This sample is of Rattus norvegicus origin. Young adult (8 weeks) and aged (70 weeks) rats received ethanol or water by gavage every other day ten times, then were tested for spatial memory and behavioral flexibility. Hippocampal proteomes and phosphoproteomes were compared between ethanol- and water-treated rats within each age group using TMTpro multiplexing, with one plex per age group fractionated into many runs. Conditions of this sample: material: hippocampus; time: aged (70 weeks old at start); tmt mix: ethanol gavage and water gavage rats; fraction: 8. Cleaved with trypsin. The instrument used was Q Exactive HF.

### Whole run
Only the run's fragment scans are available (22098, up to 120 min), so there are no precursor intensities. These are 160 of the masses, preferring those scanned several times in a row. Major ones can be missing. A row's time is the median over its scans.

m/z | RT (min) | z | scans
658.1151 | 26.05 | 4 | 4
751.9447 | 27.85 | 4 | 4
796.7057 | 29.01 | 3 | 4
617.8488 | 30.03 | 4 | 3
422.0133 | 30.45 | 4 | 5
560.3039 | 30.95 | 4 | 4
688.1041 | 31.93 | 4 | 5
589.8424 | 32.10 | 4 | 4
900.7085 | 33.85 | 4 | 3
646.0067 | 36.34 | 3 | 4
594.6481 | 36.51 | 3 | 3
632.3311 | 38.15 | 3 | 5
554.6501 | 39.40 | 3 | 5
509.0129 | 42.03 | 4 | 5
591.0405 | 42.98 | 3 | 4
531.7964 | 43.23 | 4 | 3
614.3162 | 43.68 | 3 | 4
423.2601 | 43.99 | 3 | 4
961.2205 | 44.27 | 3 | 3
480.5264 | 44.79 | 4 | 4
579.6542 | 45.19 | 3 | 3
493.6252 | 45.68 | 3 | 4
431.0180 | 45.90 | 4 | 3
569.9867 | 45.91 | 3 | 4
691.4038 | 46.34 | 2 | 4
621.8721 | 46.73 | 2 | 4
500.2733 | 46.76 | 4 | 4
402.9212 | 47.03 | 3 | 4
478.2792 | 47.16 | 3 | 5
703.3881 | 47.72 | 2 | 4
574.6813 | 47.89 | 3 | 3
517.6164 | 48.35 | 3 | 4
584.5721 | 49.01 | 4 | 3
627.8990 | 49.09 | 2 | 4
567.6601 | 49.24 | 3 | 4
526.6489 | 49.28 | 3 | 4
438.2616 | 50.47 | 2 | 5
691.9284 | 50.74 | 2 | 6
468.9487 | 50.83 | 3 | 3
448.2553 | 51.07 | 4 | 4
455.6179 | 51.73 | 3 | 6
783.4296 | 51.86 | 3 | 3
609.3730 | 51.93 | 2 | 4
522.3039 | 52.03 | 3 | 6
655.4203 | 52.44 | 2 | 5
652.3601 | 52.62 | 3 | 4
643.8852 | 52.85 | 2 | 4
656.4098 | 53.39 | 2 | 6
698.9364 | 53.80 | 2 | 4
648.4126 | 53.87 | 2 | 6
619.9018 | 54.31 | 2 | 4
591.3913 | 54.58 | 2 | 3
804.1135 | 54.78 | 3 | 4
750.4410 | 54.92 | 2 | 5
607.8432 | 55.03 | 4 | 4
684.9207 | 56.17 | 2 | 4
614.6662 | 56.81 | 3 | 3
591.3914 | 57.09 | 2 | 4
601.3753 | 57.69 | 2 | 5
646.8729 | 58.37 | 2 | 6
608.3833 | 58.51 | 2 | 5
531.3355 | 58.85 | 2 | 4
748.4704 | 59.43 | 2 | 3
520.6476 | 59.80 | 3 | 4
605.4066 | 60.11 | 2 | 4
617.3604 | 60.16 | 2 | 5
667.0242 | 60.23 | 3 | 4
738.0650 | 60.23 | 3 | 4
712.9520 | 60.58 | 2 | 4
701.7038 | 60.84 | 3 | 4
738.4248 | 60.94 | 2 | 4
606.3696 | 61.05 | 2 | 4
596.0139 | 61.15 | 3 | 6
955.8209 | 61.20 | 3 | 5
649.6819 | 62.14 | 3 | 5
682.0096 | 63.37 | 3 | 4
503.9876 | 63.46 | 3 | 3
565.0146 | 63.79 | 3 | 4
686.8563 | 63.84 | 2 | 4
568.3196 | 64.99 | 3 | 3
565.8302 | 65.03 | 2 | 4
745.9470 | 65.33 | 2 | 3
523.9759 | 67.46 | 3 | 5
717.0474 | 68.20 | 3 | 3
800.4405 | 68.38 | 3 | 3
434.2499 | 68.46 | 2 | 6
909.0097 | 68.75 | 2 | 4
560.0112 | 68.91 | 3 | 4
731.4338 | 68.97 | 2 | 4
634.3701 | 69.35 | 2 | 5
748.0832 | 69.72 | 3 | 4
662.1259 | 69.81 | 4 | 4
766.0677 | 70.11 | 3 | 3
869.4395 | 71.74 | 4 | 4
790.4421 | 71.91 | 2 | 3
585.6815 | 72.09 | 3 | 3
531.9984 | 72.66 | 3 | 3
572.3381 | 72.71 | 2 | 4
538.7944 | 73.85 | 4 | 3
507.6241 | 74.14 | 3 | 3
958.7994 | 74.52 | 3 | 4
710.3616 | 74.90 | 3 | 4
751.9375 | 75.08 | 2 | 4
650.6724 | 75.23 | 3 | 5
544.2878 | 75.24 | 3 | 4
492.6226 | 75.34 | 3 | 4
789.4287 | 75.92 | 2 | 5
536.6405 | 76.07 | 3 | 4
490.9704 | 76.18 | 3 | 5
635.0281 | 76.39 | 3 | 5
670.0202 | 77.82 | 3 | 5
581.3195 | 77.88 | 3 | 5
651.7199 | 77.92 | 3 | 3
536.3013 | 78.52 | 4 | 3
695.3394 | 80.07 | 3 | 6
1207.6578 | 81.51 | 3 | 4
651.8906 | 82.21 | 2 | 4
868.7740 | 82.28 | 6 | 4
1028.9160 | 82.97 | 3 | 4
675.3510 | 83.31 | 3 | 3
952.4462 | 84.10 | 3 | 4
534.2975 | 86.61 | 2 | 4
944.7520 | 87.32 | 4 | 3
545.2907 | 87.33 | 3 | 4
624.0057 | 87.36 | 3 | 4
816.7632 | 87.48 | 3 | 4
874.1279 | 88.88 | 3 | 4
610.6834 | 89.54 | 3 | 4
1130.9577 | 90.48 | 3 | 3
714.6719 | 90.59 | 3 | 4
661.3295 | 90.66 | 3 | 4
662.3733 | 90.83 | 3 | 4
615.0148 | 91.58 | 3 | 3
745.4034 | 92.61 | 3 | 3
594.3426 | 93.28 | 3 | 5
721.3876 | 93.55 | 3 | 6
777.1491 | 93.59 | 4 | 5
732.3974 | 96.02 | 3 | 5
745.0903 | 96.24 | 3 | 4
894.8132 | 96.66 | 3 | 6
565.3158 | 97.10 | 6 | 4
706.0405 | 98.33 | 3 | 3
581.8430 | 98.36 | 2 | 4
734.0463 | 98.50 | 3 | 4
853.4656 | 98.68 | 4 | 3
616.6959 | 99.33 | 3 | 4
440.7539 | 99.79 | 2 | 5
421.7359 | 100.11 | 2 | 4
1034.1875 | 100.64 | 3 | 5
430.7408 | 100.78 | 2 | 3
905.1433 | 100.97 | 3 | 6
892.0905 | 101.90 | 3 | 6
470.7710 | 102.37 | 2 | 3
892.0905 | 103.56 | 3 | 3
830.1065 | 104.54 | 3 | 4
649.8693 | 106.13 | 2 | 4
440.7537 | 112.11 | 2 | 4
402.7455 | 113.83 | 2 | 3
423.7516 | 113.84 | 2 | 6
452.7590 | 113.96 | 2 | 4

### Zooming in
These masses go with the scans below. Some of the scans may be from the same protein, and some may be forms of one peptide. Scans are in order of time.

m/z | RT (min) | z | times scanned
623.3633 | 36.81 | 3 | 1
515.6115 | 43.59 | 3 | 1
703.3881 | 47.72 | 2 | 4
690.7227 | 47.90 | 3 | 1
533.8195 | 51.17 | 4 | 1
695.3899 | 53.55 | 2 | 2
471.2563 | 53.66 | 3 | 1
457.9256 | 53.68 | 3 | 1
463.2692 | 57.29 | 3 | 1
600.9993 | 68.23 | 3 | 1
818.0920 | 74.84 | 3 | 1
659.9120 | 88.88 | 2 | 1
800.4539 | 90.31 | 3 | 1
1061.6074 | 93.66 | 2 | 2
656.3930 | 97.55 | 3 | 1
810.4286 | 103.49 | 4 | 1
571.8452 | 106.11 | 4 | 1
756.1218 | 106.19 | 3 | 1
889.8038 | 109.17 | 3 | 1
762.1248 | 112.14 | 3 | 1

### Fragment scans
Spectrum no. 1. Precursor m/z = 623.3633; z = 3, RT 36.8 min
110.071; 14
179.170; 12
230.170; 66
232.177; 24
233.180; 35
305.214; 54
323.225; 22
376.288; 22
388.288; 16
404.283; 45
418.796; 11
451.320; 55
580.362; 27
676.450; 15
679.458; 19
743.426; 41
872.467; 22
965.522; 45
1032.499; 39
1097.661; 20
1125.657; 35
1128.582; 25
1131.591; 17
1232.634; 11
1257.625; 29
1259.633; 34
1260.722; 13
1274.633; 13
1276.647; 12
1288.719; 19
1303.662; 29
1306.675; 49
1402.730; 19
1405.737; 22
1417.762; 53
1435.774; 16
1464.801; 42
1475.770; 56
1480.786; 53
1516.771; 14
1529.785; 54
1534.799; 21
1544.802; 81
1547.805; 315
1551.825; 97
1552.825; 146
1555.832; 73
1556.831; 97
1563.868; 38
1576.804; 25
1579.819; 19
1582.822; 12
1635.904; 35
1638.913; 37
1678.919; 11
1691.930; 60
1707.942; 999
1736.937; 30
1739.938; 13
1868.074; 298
Top hit: (+304.21)-VK(+304.21)C(+57.02)EYEK(+304.21) - 0.90
Protein: Kinesin-like protein KIF21A (Kif21a, D3ZCG2)
Identified fragments: 451.320 = y1; 580.362 = y2; 743.426 = y3; 872.467 = y4; 1032.499 = y5; 1464.801 = y6; 404.283 = b1; 418.796 = b2++; 1125.657 = b4; 1288.719 = b5; 1417.762 = b6; 376.288 = a1; 1097.661 = a4; 1260.722 = a5; 1868.074 = p; 305.214 = cleaved tag

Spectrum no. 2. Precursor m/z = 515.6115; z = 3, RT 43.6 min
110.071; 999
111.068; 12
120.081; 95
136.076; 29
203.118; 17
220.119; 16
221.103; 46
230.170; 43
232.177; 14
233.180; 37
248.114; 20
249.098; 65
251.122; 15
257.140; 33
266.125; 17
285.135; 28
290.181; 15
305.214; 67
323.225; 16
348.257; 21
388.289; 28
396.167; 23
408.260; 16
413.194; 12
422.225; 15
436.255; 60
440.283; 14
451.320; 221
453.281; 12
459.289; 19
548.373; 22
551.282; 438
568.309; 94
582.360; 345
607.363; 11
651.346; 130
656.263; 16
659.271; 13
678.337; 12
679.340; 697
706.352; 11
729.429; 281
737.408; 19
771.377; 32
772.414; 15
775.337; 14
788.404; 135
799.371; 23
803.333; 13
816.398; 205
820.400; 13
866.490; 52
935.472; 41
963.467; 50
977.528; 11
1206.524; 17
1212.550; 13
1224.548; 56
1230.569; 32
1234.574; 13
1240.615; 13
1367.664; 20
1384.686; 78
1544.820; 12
Top hit: (+304.21)-MDQHFMK(+304.21) - 0.99
Protein: Glucose-6-phosphate isomerase (Gpi, Q6P6V0)
Identified fragments: 451.320 = y1; 582.360 = y2; 729.429 = y3; 866.490 = y4; 436.255 = b1; 551.282 = b2; 679.340 = b3; 816.398 = b4; 963.467 = b5; 977.528 = y5-NH3; 799.371 = b4-NH3; 408.260 = a1; 651.346 = a3; 788.404 = a4; 935.472 = a5; 1544.820 = p; 257.140 = int HF-CO; 266.125 = int QH; 285.135 = int HF; 413.194 = int QHF; 110.071 = H immonium; 120.081 = F immonium; 305.214 = cleaved tag

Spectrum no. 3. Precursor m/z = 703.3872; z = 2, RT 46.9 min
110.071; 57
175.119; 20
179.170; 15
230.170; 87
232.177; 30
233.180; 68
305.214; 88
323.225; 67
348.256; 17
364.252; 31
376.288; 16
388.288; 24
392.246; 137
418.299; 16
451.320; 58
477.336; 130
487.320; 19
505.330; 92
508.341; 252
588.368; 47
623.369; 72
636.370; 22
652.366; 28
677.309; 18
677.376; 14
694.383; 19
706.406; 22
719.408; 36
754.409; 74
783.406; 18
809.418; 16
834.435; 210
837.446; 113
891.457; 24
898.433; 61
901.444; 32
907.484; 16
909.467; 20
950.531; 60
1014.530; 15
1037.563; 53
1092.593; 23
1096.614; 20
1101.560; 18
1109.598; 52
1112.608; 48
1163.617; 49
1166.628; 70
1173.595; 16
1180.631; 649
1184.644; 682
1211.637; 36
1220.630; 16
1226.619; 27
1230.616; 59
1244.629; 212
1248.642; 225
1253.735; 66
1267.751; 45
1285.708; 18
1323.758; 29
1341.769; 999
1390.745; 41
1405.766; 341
Top hit: (+304.21)-SIM(+15.99)MDGK(+304.21) - 0.95
Protein: Glucose-6-phosphate isomerase (Gpi, Q6P6V0)
Identified fragments: 451.320 = y1; 508.341 = y2; 623.369 = y3; 754.409 = y4; 901.444 = y5; 1014.530 = y6; 392.246 = b1; 505.330 = b2; 652.366 = b3; 783.406 = b4; 898.433 = b5; 837.446 = y5-CH4SO; 950.531 = y6-CH4SO; 487.320 = b2-H2O; 588.368 = b3-CH4SO; 719.408 = b4-CH4SO; 834.435 = b5-CH4SO; 891.457 = b6-CH4SO; 364.252 = a1; 477.336 = a2; 694.383 = p-H2O++; 1405.766 = p; 305.214 = cleaved tag

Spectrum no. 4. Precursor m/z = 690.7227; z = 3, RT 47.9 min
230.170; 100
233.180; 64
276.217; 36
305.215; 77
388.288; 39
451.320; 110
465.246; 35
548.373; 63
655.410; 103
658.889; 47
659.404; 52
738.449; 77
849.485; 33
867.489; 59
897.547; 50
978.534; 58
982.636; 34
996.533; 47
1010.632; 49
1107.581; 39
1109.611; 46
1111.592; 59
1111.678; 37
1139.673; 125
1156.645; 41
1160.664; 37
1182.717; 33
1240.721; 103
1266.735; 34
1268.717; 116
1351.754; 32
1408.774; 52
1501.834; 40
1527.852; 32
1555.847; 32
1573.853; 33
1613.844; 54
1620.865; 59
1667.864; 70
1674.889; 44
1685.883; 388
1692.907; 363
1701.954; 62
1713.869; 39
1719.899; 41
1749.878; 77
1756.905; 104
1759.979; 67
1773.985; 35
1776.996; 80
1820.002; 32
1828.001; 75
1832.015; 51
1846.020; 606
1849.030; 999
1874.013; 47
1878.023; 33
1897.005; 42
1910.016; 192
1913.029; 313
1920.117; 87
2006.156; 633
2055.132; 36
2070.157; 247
Top hit: (+304.21)-C(+57.02)K(+304.21)LEEM(+15.99)GFK(+304.21) - 0.90
Protein: Septin (Septin6, A0A8I6AA08)
Identified fragments: 451.320 = y1; 655.410 = y3; 465.246 = b1; 897.547 = b2; 1010.632 = b3; 1139.673 = b4; 1268.717 = b5; 738.449 = y4-CH4SO; 867.489 = y5-CH4SO; 996.533 = y6-CH4SO; 1109.611 = y7-CH4SO; 1351.754 = b6-CH4SO; 1408.774 = b7-CH4SO; 1555.847 = b8-CH4SO; 982.636 = a3; 1111.678 = a4; 1240.721 = a5; 2070.157 = p; 305.215 = cleaved tag

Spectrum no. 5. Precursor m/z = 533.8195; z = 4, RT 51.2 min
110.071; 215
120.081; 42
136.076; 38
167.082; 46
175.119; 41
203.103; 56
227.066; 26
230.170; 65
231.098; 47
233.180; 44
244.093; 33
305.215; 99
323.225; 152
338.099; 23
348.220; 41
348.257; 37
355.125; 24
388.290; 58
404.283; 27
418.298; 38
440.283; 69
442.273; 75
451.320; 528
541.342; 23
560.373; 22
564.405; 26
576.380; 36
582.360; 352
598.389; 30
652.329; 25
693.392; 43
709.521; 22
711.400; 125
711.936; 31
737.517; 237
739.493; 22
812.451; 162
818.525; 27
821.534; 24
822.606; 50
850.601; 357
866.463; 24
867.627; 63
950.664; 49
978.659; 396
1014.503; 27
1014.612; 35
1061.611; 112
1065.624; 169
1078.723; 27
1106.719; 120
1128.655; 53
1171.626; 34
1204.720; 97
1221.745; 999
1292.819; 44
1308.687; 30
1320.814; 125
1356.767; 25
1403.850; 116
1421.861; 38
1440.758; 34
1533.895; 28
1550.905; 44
Top hit: (+304.21)-K(+304.21)LQQDVTEMK(+304.21) - 0.99
Protein: Kinesin-like protein KIF21A (Kif21a, D3ZCG2)
Identified fragments: 451.320 = y1; 582.360 = y2; 711.400 = y3; 812.451 = y4; 737.517 = b1; 850.601 = b2; 978.659 = b3; 1106.719 = b4; 1221.745 = b5; 1320.814 = b6; 1421.861 = b7; 1550.905 = b8; 693.392 = y3-H2O; 1204.720 = b5-NH3; 1403.850 = b7-H2O; 709.521 = a1; 822.606 = a2; 950.664 = a3; 1078.723 = a4; 1292.819 = a6; 203.103 = int TE-CO; 231.098 = int TE; 244.093 = int QD; 305.215 = cleaved tag

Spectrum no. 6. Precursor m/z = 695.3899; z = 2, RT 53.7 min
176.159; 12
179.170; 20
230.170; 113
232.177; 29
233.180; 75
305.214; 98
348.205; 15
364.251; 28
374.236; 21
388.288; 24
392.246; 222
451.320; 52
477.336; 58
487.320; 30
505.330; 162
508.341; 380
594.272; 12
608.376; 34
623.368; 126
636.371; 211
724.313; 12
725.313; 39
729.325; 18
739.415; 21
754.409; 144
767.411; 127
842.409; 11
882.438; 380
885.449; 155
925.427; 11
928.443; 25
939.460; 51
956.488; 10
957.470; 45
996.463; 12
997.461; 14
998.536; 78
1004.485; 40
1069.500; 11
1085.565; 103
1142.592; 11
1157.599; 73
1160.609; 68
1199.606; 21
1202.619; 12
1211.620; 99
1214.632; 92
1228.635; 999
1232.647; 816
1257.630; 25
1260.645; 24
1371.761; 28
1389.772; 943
Compared with scan 3, the neutral mass is about 15.99 Da lighter. The peaks in common include scan 3's b1, b2, y1, y2, y3 and y4. Moved by the same mass: that scan's b3 to 636.371, b4 to 767.411, b5 to 882.438, y5 to 885.449, y6 to 998.536.
Top hit: (+304.21)-SIMMDGK(+304.21) - 0.99
Protein: Glucose-6-phosphate isomerase (Gpi, Q6P6V0)
Identified fragments: 451.320 = y1; 508.341 = y2; 623.368 = y3; 754.409 = y4; 885.449 = y5; 998.536 = y6; 392.246 = b1; 505.330 = b2; 636.371 = b3; 767.411 = b4; 882.438 = b5; 939.460 = b6; 487.320 = b2-H2O; 364.251 = a1; 477.336 = a2; 608.376 = a3; 739.415 = a4; 1389.772 = p; 305.214 = cleaved tag

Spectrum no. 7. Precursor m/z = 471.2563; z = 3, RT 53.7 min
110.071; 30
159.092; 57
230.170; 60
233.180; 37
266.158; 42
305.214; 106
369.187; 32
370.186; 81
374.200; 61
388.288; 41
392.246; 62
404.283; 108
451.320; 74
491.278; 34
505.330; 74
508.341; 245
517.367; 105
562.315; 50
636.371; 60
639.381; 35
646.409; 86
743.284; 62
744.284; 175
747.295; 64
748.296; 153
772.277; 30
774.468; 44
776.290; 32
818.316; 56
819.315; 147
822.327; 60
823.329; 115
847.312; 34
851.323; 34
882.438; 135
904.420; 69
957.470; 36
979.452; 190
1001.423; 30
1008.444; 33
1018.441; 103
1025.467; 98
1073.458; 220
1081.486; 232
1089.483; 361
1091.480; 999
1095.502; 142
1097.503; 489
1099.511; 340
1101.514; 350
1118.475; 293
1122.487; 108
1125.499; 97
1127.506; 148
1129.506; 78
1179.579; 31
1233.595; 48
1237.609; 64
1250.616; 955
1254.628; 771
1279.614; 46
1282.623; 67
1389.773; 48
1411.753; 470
Top hit: (+304.21)-SIMMDGK(+304.21) plus a sodium ion in place of a proton (+21.982 Da), site not determined - 0.40
Protein: Glucose-6-phosphate isomerase (Gpi, Q6P6V0), if the peptide is right
Identified fragments: 451.320 = y1; 508.341 = y2; 392.246 = b1; 505.330 = b2; 636.371 = b3; 904.420 = b5; 1411.753 = p; 305.214 = cleaved tag

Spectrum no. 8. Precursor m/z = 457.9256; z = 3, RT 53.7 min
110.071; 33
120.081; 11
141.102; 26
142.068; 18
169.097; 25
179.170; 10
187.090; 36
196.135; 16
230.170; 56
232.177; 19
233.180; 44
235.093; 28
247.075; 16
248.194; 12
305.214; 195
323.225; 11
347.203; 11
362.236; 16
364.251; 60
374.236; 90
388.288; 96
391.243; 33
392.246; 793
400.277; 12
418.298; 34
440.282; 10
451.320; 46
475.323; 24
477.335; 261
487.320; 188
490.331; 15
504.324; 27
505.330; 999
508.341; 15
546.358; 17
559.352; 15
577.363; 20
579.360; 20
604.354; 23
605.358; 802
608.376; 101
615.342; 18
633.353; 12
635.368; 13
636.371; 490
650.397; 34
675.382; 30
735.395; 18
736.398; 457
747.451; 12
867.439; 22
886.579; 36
Against scan 6, this peptide measures about 18.01 Da lighter. Recurring here: that scan's b1, b2, b3, y1 and y2. Shifted by that mass: scan 6's y3 to 605.358, y4 to 736.398, y5 to 867.439.
Top hit: (+304.21)-SIMMD(-18.01)GK(+304.21) - 0.90
Protein: Glucose-6-phosphate isomerase (Gpi, Q6P6V0)
Identified fragments: 451.320 = y1; 508.341 = y2; 605.358 = y3; 736.398 = y4; 867.439 = y5; 392.246 = b1; 505.330 = b2; 636.371 = b3; 490.331 = y2-H2O; 487.320 = b2-H2O; 364.251 = a1; 477.335 = a2; 608.376 = a3; 305.214 = cleaved tag

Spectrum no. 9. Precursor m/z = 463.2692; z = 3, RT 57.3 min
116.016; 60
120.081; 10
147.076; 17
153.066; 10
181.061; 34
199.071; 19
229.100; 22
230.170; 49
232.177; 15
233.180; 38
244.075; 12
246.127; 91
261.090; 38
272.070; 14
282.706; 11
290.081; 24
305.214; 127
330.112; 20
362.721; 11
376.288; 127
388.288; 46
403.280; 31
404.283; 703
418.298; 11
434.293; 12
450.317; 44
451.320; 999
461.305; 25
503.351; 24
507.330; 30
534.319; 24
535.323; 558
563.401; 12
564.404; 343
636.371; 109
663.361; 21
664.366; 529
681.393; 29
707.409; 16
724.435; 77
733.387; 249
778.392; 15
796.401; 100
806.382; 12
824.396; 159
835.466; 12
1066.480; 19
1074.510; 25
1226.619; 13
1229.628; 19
Top hit: (+304.21)-EVMMAAK(+304.21) - 0.30
Protein: Small ribosomal subunit protein eS10 (rCG_50506, A6KC81), if the peptide is right
Identified fragments: 451.320 = y1; 724.435 = y4; 362.721 = y4++; 664.366 = b3; 434.293 = y1-NH3; 707.409 = y4-NH3; 636.371 = a3; 305.214 = cleaved tag

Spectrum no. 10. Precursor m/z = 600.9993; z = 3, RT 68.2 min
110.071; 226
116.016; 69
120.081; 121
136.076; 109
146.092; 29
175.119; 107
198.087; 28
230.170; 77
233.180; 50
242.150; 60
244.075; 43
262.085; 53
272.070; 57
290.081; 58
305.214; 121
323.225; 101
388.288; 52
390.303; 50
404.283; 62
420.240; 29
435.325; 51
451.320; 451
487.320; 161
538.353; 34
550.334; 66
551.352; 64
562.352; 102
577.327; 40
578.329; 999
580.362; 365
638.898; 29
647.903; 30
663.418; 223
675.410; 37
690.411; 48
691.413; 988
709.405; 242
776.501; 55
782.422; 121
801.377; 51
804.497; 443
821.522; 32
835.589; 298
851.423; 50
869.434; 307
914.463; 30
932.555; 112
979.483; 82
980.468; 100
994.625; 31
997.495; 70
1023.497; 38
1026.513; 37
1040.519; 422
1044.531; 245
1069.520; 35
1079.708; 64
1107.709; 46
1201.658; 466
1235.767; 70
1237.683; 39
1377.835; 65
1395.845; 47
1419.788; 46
Top hit: (+304.21)-LC(+57.02)ILQC(+57.02)EEK(+304.21) - 0.99
Protein: Prepronociceptin (Pnoc, Q62923)
Identified fragments: 451.320 = y1; 580.362 = y2; 709.405 = y3; 869.434 = y4; 997.495 = y5; 578.329 = b2; 691.413 = b3; 804.497 = b4; 932.555 = b5; 562.352 = y2-H2O; 851.423 = y4-H2O; 979.483 = y5-H2O; 980.468 = y5-NH3; 390.303 = a1; 550.334 = a2; 663.418 = a3; 776.501 = a4; 242.150 = int LQ; 262.085 = int C(+57.02)E-CO; 272.070 = int C(+57.02)E-H2O; 290.081 = int C(+57.02)E; 305.214 = cleaved tag

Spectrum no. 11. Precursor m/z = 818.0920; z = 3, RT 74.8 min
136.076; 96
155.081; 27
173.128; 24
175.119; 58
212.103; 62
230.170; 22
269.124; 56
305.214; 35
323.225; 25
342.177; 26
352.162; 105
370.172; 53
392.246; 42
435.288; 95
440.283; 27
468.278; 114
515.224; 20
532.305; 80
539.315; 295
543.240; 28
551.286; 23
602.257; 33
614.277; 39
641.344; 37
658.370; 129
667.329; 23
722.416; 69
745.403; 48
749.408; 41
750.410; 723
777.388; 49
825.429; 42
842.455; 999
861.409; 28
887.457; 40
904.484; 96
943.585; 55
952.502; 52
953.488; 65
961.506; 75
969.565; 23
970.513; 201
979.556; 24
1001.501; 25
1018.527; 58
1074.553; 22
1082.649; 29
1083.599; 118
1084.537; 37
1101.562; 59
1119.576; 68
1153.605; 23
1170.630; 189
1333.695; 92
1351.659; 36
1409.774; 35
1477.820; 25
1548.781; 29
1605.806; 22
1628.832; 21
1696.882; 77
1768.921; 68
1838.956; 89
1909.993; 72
Top hit: (+304.21)-YAPNPGGGTYSLQPSPC(+57.02)LLR - 0.99
Protein: Rho GTPase-activating protein 39 (Arhgap39, A6HSD4)
Identified fragments: 175.119 = y1; 658.370 = y5; 745.403 = y6; 842.455 = y7; 970.513 = y8; 1083.599 = y9; 1170.630 = y10; 1333.695 = y11; 1548.781 = y14; 1605.806 = y15; 468.278 = b1; 539.315 = b2; 750.410 = b4; 904.484 = b6; 961.506 = b7; 1018.527 = b8; 1119.576 = b9; 641.344 = y5-NH3; 825.429 = y7-NH3; 952.502 = y8-H2O; 953.488 = y8-NH3; 1153.605 = y10-NH3; 887.457 = b6-NH3; 1001.501 = b8-NH3; 1101.562 = b9-H2O; 1351.659 = b11-H2O; 440.283 = a1; 722.416 = a4; 155.081 = int PG; 212.103 = int PN; 269.124 = int NPG; 370.172 = int PGGGT; 136.076 = Y immonium; 305.214 = cleaved tag

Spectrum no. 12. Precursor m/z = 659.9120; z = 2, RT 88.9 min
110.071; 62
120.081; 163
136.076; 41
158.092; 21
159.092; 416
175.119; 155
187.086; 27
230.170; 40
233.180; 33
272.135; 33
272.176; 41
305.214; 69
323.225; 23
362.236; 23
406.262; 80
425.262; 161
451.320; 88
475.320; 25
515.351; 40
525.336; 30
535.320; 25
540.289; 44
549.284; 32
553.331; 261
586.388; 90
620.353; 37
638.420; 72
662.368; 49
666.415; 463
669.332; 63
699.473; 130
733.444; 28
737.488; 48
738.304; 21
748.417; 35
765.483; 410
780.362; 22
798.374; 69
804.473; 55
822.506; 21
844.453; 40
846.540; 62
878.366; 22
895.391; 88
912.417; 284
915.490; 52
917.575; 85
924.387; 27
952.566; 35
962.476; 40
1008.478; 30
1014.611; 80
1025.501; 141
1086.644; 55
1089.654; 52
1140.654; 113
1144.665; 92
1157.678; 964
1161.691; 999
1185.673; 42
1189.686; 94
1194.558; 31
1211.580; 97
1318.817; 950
Top hit: (+304.21)-PLALFALNR - 0.80
Protein: Xaa-Pro dipeptidase (Pepd, Q5I0D7), if the peptide is right
Identified fragments: 175.119 = y1; 620.353 = y5; 804.473 = y7; 515.351 = b2; 586.388 = b3; 699.473 = b4; 846.540 = b5; 917.575 = b6; 158.092 = y1-NH3; 272.135 = y2-NH3; 1318.817 = p; 120.081 = F immonium; 305.214 = cleaved tag

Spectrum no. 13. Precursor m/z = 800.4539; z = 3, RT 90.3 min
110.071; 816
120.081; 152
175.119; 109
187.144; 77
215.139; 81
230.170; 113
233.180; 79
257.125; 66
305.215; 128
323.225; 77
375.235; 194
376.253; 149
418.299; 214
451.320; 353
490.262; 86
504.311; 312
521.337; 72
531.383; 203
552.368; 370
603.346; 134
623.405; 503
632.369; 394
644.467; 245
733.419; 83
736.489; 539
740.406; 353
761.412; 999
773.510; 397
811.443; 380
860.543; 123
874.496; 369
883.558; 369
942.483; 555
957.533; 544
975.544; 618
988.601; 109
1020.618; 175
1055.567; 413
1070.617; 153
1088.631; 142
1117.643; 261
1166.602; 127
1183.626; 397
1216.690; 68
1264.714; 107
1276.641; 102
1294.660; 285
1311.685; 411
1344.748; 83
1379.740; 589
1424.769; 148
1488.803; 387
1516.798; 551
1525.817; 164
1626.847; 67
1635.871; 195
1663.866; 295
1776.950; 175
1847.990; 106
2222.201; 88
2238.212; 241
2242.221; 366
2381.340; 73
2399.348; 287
Top hit: (+304.21)-LLLESQEFDHFLATK(+304.21) - 0.99
Protein: 2-oxoadipate dehydrogenase complex component E1 (Dhtkd1, Q4KLP0)
Identified fragments: 451.320 = y1; 552.368 = y2; 623.405 = y3; 736.489 = y4; 883.558 = y5; 1020.618 = y6; 1626.847 = y11; 418.299 = b1; 531.383 = b2; 644.467 = b3; 773.510 = b4; 860.543 = b5; 988.601 = b6; 1117.643 = b7; 1264.714 = b8; 1379.740 = b9; 1516.798 = b10; 1663.866 = b11; 1776.950 = b12; 1847.990 = b13; 761.412 = y10-H2O++; 1488.803 = a10; 1635.871 = a11; 2399.348 = p; 110.071 = H immonium; 120.081 = F immonium; 305.215 = cleaved tag
Probably mixed in: (+304.21)-AQQEITIQQLMAHLDSIR (3+, m/z 800.44): 175.119 = y1; 375.235 = y3; 490.262 = y4; 504.311 = b2; 603.346 = y5; 632.369 = b3; 740.406 = y6; 811.443 = y7; 874.496 = b5; 942.483 = y8; 975.544 = b6; 1055.567 = y9; 1088.631 = b7; 1183.626 = y10; 1216.690 = b8; 1311.685 = y11; 1344.748 = b9; 1424.769 = y12; 1525.817 = y13

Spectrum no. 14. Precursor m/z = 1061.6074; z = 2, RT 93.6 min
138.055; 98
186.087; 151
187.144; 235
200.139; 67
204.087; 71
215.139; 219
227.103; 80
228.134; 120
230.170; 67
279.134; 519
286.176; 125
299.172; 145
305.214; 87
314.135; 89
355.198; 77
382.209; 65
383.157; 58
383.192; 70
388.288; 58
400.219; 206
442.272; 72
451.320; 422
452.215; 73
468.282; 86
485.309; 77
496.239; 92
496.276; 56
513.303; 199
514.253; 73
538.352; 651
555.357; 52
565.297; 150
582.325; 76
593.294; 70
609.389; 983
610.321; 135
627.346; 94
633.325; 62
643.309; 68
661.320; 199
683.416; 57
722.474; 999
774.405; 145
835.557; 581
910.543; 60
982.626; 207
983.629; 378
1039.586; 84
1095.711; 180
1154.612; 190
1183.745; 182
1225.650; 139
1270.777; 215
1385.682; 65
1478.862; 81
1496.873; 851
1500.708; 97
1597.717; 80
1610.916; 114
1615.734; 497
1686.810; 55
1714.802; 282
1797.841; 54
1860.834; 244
Top hit: TLANLNPESSLFIIASK(+304.21) - 0.99
Protein: Glucose-6-phosphate isomerase (Gpi, Q6P6V0)
Identified fragments: 451.320 = y1; 538.352 = y2; 609.389 = y3; 722.474 = y4; 835.557 = y5; 982.626 = y6; 1095.711 = y7; 215.139 = b2; 286.176 = b3; 400.219 = b4; 513.303 = b5; 627.346 = b6; 382.209 = b4-H2O; 383.192 = b4-NH3; 496.276 = b5-NH3; 610.321 = b6-NH3; 187.144 = a2; 485.309 = a5; 186.087 = int AN; 200.139 = int NL-CO; 227.103 = int PE; 228.134 = int NL; 299.172 = int LAN; 314.135 = int PES; 514.253 = int PESSL; 661.320 = int PESSLF; 305.214 = cleaved tag

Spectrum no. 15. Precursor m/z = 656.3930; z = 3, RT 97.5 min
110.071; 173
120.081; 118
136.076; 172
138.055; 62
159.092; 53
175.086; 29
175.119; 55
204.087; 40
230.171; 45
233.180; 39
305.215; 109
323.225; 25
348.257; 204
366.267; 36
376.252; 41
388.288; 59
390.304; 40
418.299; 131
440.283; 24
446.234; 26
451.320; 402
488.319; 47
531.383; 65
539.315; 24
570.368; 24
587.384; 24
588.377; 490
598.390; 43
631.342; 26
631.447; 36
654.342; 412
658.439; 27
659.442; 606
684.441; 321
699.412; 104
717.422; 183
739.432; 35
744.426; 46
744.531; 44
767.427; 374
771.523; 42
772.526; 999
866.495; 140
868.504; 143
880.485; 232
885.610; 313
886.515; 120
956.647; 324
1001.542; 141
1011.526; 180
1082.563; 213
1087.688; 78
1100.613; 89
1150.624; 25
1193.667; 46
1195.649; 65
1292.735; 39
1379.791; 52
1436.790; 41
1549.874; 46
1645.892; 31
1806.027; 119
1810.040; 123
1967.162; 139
Top hit: (+304.21)-ILGALIAMYEHK(+304.21) - 0.99
Protein: Glucose-6-phosphate isomerase (Gpi, Q6P6V0)
Identified fragments: 451.320 = y1; 588.377 = y2; 717.422 = y3; 880.485 = y4; 1011.526 = y5; 1082.563 = y6; 1195.649 = y7; 1436.790 = y10; 1549.874 = y11; 418.299 = b1; 531.383 = b2; 659.442 = b4; 772.526 = b5; 885.610 = b6; 956.647 = b7; 1087.688 = b8; 1379.791 = b10; 570.368 = y2-H2O; 699.412 = y3-H2O; 390.304 = a1; 631.447 = a4; 744.531 = a5; 1967.162 = p; 110.071 = H immonium; 136.076 = Y immonium; 305.215 = cleaved tag

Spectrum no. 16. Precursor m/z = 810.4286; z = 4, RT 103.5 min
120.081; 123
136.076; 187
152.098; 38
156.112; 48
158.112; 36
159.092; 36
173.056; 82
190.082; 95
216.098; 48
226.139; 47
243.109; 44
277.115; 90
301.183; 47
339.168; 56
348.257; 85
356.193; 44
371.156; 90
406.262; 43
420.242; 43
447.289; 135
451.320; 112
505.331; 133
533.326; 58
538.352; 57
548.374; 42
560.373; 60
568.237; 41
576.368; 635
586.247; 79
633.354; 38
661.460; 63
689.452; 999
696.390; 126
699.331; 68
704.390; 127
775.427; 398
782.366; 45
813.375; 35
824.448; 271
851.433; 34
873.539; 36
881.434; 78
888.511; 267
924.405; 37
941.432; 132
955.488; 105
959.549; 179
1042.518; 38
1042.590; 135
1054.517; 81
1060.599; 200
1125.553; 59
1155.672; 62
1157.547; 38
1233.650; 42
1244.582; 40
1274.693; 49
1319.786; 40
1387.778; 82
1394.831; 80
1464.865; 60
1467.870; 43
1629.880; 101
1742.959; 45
Top hit: (+304.21)-TVAIPSGESQINQIALNPTGTFLYAASGN - 0.90
Protein: Kinesin-like protein KIF21A (Kif21a, D3ZCG2)
Identified fragments: 190.082 = y2; 277.115 = y3; 406.262 = b1; 505.331 = b2; 576.368 = b3; 689.452 = b4; 873.539 = b6; 1274.693 = b10; 1387.778 = b11; 1629.880 = b13; 1742.959 = b14; 173.056 = y2-NH3; 548.374 = a3; 661.460 = a4; 216.098 = int ASG; 356.193 = int QIN; 371.156 = int PSGE; 586.247 = int PSGESQ; 120.081 = F immonium; 136.076 = Y immonium

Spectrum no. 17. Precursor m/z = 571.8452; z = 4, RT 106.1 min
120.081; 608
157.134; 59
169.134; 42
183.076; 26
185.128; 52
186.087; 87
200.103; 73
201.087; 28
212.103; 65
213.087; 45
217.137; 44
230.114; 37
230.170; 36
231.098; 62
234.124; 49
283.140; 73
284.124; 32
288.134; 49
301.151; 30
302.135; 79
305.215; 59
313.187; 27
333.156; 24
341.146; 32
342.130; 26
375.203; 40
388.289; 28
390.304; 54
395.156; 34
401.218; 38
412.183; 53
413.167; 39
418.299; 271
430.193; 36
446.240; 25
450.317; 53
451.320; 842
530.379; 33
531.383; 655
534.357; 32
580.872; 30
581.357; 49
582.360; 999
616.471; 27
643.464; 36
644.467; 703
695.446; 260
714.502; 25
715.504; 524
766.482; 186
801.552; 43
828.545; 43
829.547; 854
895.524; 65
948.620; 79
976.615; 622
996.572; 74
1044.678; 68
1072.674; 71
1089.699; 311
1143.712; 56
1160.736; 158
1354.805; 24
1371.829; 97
Top hit: (+304.21)-ILLANFLAQTEALMK(+304.21) - 0.99
Protein: Glucose-6-phosphate isomerase (Gpi, Q6P6V0)
Identified fragments: 451.320 = y1; 582.360 = y2; 695.446 = y3; 766.482 = y4; 895.524 = y5; 996.572 = y6; 418.299 = b1; 531.383 = b2; 644.467 = b3; 715.504 = b4; 829.547 = b5; 976.615 = b6; 1089.699 = b7; 1160.736 = b8; 1072.674 = b7-NH3; 1143.712 = b8-NH3; 1371.829 = b10-H2O; 390.304 = a1; 616.471 = a3; 801.552 = a5; 948.620 = a6; 157.134 = int LA-CO; 183.076 = int EA-H2O; 185.128 = int LA; 186.087 = int AN; 200.103 = int AQ; 201.087 = int EA; 212.103 = int QT-H2O; 213.087 = int TE-H2O; 230.114 = int QT; 231.098 = int TE; 283.140 = int AQT-H2O; 284.124 = int TEA-H2O; 301.151 = int AQT; 302.135 = int TEA; 313.187 = int LAQ; 333.156 = int ANF; 375.203 = int NFL; 430.193 = int AQTE; 446.240 = int LANF; 120.081 = F immonium; 305.215 = cleaved tag

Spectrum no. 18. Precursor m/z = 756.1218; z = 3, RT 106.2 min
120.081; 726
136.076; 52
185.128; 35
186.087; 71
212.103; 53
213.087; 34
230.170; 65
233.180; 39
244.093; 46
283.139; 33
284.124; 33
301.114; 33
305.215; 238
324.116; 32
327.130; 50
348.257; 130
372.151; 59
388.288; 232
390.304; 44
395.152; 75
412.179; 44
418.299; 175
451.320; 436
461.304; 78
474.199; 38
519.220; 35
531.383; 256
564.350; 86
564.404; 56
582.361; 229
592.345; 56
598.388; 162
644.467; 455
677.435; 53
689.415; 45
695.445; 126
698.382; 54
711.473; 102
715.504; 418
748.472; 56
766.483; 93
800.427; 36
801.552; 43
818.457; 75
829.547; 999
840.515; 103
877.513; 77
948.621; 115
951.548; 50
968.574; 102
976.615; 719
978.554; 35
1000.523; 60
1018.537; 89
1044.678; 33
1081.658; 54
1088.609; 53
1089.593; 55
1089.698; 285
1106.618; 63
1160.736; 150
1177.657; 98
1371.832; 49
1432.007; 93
Compared with scan 17, the neutral mass is about 18.01 Da lighter. Recurring here: that scan's b5, b6, b7, b8, y1, y2, y3 and y4. Shifted by that mass: scan 17's y6 to 978.554.
Top hit: (+304.21)-ILLANFLAQT(-18.01)EALMK(+304.21) - 0.50 or (+304.21)-ILLANFLAQTE(-18.01)ALMK(+304.21) - 0.40
The fragments leave the site open.
Protein: Glucose-6-phosphate isomerase (Gpi, Q6P6V0)
Identified fragments (top candidate): 451.320 = y1; 582.361 = y2; 695.445 = y3; 766.483 = y4; 978.554 = y6; 1106.618 = y7; 1177.657 = y8; 418.299 = b1; 531.383 = b2; 644.467 = b3; 715.504 = b4; 829.547 = b5; 976.615 = b6; 1089.698 = b7; 1160.736 = b8; 1371.832 = b10; 564.350 = y2-H2O; 677.435 = y3-H2O; 748.472 = y4-H2O; 877.513 = y5-H2O; 1088.609 = y7-H2O; 1089.593 = y7-NH3; 390.304 = a1; 801.552 = a5; 948.621 = a6; 185.128 = int LA; 186.087 = int AN; 212.103 = int QT(-18.01); 213.087 = int T(-18.01)E; 283.139 = int AQT(-18.01); 284.124 = int T(-18.01)EA; 412.179 = int AQT(-18.01)E; 120.081 = F immonium; 305.215 = cleaved tag

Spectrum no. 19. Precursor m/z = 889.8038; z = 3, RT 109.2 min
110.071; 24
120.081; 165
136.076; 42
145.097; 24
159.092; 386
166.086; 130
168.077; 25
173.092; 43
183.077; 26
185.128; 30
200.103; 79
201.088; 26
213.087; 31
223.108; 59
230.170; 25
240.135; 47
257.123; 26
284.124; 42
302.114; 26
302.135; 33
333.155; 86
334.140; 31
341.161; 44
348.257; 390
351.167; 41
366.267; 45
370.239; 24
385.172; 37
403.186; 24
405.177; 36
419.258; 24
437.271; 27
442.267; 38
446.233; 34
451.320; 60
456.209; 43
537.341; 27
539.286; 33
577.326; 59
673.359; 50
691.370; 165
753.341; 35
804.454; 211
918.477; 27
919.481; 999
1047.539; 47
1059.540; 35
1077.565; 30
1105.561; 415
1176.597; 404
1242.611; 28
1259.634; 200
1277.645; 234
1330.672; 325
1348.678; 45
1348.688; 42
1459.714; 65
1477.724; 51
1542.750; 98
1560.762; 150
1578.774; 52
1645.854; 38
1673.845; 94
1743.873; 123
Top hit: (+304.21)-NGTNLDWATAETLALGSLLAQGF - 0.99
Protein: 2-oxoadipate dehydrogenase complex component E1 (Dhtkd1, Q4KLP0)
Identified fragments: 166.086 = y1; 223.108 = y2; 351.167 = y3; 419.258 = b1; 577.326 = b3; 691.370 = b4; 804.454 = b5; 919.481 = b6; 1105.561 = b7; 1176.597 = b8; 1277.645 = b9; 1348.678 = b10; 1477.724 = b11; 1578.774 = b12; 333.155 = y3-H2O; 334.140 = y3-NH3; 405.177 = y4-NH3; 673.359 = b4-H2O; 1259.634 = b9-H2O; 1330.672 = b10-H2O; 1459.714 = b11-H2O; 1560.762 = b12-H2O; 1673.845 = b13-H2O; 1077.565 = a7; 145.097 = int AT-CO; 173.092 = int AT; 183.077 = int AE-H2O; 185.128 = int LA; 200.103 = int AQ; 201.088 = int AE; 257.123 = int AQG; 284.124 = int TAE-H2O; 302.114 = int DW; 302.135 = int TAE; 120.081 = F immonium; 159.092 = W immonium

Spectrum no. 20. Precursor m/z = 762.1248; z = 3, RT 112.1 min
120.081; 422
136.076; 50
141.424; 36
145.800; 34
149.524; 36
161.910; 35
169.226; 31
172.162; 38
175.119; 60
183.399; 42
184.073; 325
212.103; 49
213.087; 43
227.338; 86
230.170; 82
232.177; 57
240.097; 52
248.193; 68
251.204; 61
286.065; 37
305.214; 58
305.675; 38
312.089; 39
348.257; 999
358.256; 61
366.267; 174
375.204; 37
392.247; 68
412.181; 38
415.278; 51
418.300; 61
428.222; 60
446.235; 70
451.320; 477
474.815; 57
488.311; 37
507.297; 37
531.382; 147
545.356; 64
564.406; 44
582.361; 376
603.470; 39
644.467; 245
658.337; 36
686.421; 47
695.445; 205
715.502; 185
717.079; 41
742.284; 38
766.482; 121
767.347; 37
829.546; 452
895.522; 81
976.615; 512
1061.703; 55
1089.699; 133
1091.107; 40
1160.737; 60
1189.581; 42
Same neutral mass as scan 17, at another charge, but 6 min later. Shared peaks include that scan's b6, b7, b8, y1, y2, y3, y4 and y5.
Top hit: (+304.21)-ILLANFLAQTEALMK(+304.21) - 0.99
Protein: Glucose-6-phosphate isomerase (Gpi, Q6P6V0)
Identified fragments: 451.320 = y1; 582.361 = y2; 695.445 = y3; 766.482 = y4; 895.522 = y5; 418.300 = b1; 531.382 = b2; 644.467 = b3; 715.502 = b4; 829.546 = b5; 976.615 = b6; 1089.699 = b7; 1160.737 = b8; 1061.703 = a7; 375.204 = int NFL; 120.081 = F immonium; 305.214 = cleaved tag

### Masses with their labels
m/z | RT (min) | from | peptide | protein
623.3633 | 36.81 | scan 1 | (+304.21)-VK(+304.21)C(+57.02)EYEK(+304.21) | Kif21a
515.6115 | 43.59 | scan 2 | (+304.21)-MDQHFMK(+304.21) | Gpi
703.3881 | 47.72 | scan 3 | (+304.21)-SIM(+15.99)MDGK(+304.21) | Gpi
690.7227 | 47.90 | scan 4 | (+304.21)-C(+57.02)K(+304.21)LEEM(+15.99)GFK(+304.21) | Septin6
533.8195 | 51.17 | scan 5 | (+304.21)-K(+304.21)LQQDVTEMK(+304.21) | Kif21a
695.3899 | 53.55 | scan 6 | (+304.21)-SIMMDGK(+304.21) | Gpi
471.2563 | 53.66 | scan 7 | (+304.21)-SIMMDGK(+304.21) and a sodium ion in place of a proton (+21.982 Da), position not fixed by the fragments (only a guess) | Gpi, if the peptide is right
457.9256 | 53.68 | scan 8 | (+304.21)-SIMMD(-18.01)GK(+304.21) | Gpi
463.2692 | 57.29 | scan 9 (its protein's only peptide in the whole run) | (+304.21)-EVMMAAK(+304.21) (only a guess) | Small ribosomal subunit protein eS10 (A6KC81), if the peptide is right (rests on one peptide)
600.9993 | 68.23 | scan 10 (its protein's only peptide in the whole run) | (+304.21)-LC(+57.02)ILQC(+57.02)EEK(+304.21) | Pnoc (rests on one peptide)
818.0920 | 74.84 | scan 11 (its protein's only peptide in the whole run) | (+304.21)-YAPNPGGGTYSLQPSPC(+57.02)LLR | Arhgap39 (rests on one peptide)
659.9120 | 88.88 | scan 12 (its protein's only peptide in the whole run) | (+304.21)-PLALFALNR (uncertain) | Pepd, if the peptide is right (rests on one peptide)
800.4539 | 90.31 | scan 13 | (+304.21)-LLLESQEFDHFLATK(+304.21) | Dhtkd1
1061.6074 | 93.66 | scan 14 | TLANLNPESSLFIIASK(+304.21) | Gpi
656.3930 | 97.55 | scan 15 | (+304.21)-ILGALIAMYEHK(+304.21) | Gpi
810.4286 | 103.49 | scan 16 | (+304.21)-TVAIPSGESQINQIALNPTGTFLYAASGN | Kif21a
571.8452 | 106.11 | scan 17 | (+304.21)-ILLANFLAQTEALMK(+304.21) | Gpi
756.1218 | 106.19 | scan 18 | (+304.21)-ILLANFLAQT(-18.01)EALMK(+304.21) (site uncertain) | Gpi
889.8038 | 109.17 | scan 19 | (+304.21)-NGTNLDWATAETLALGSLLAQGF | Dhtkd1
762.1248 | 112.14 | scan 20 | (+304.21)-ILLANFLAQTEALMK(+304.21) | Gpi

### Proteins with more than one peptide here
- Scans 1, 5 and 16: 3 peptides of Kinesin-like protein KIF21A (Kif21a, D3ZCG2). These scans cover residues 719-725, 760-769 and 1442-1470 of its 1672 residues.
- Scans 2, 3, 6, 8, 14, 15, 17, 18 and 20: 5 peptides of Glucose-6-phosphate isomerase (Gpi, Q6P6V0). These scans cover residues 110-116, 195-211, 303-309, 424-438 and 486-497 of its 558 residues. Scan 7 may belong here too.
- Scans 13 and 19: 2 peptides of 2-oxoadipate dehydrogenase complex component E1 (Dhtkd1, Q4KLP0). These scans cover residues 169-183 and 565-587 of its 920 residues.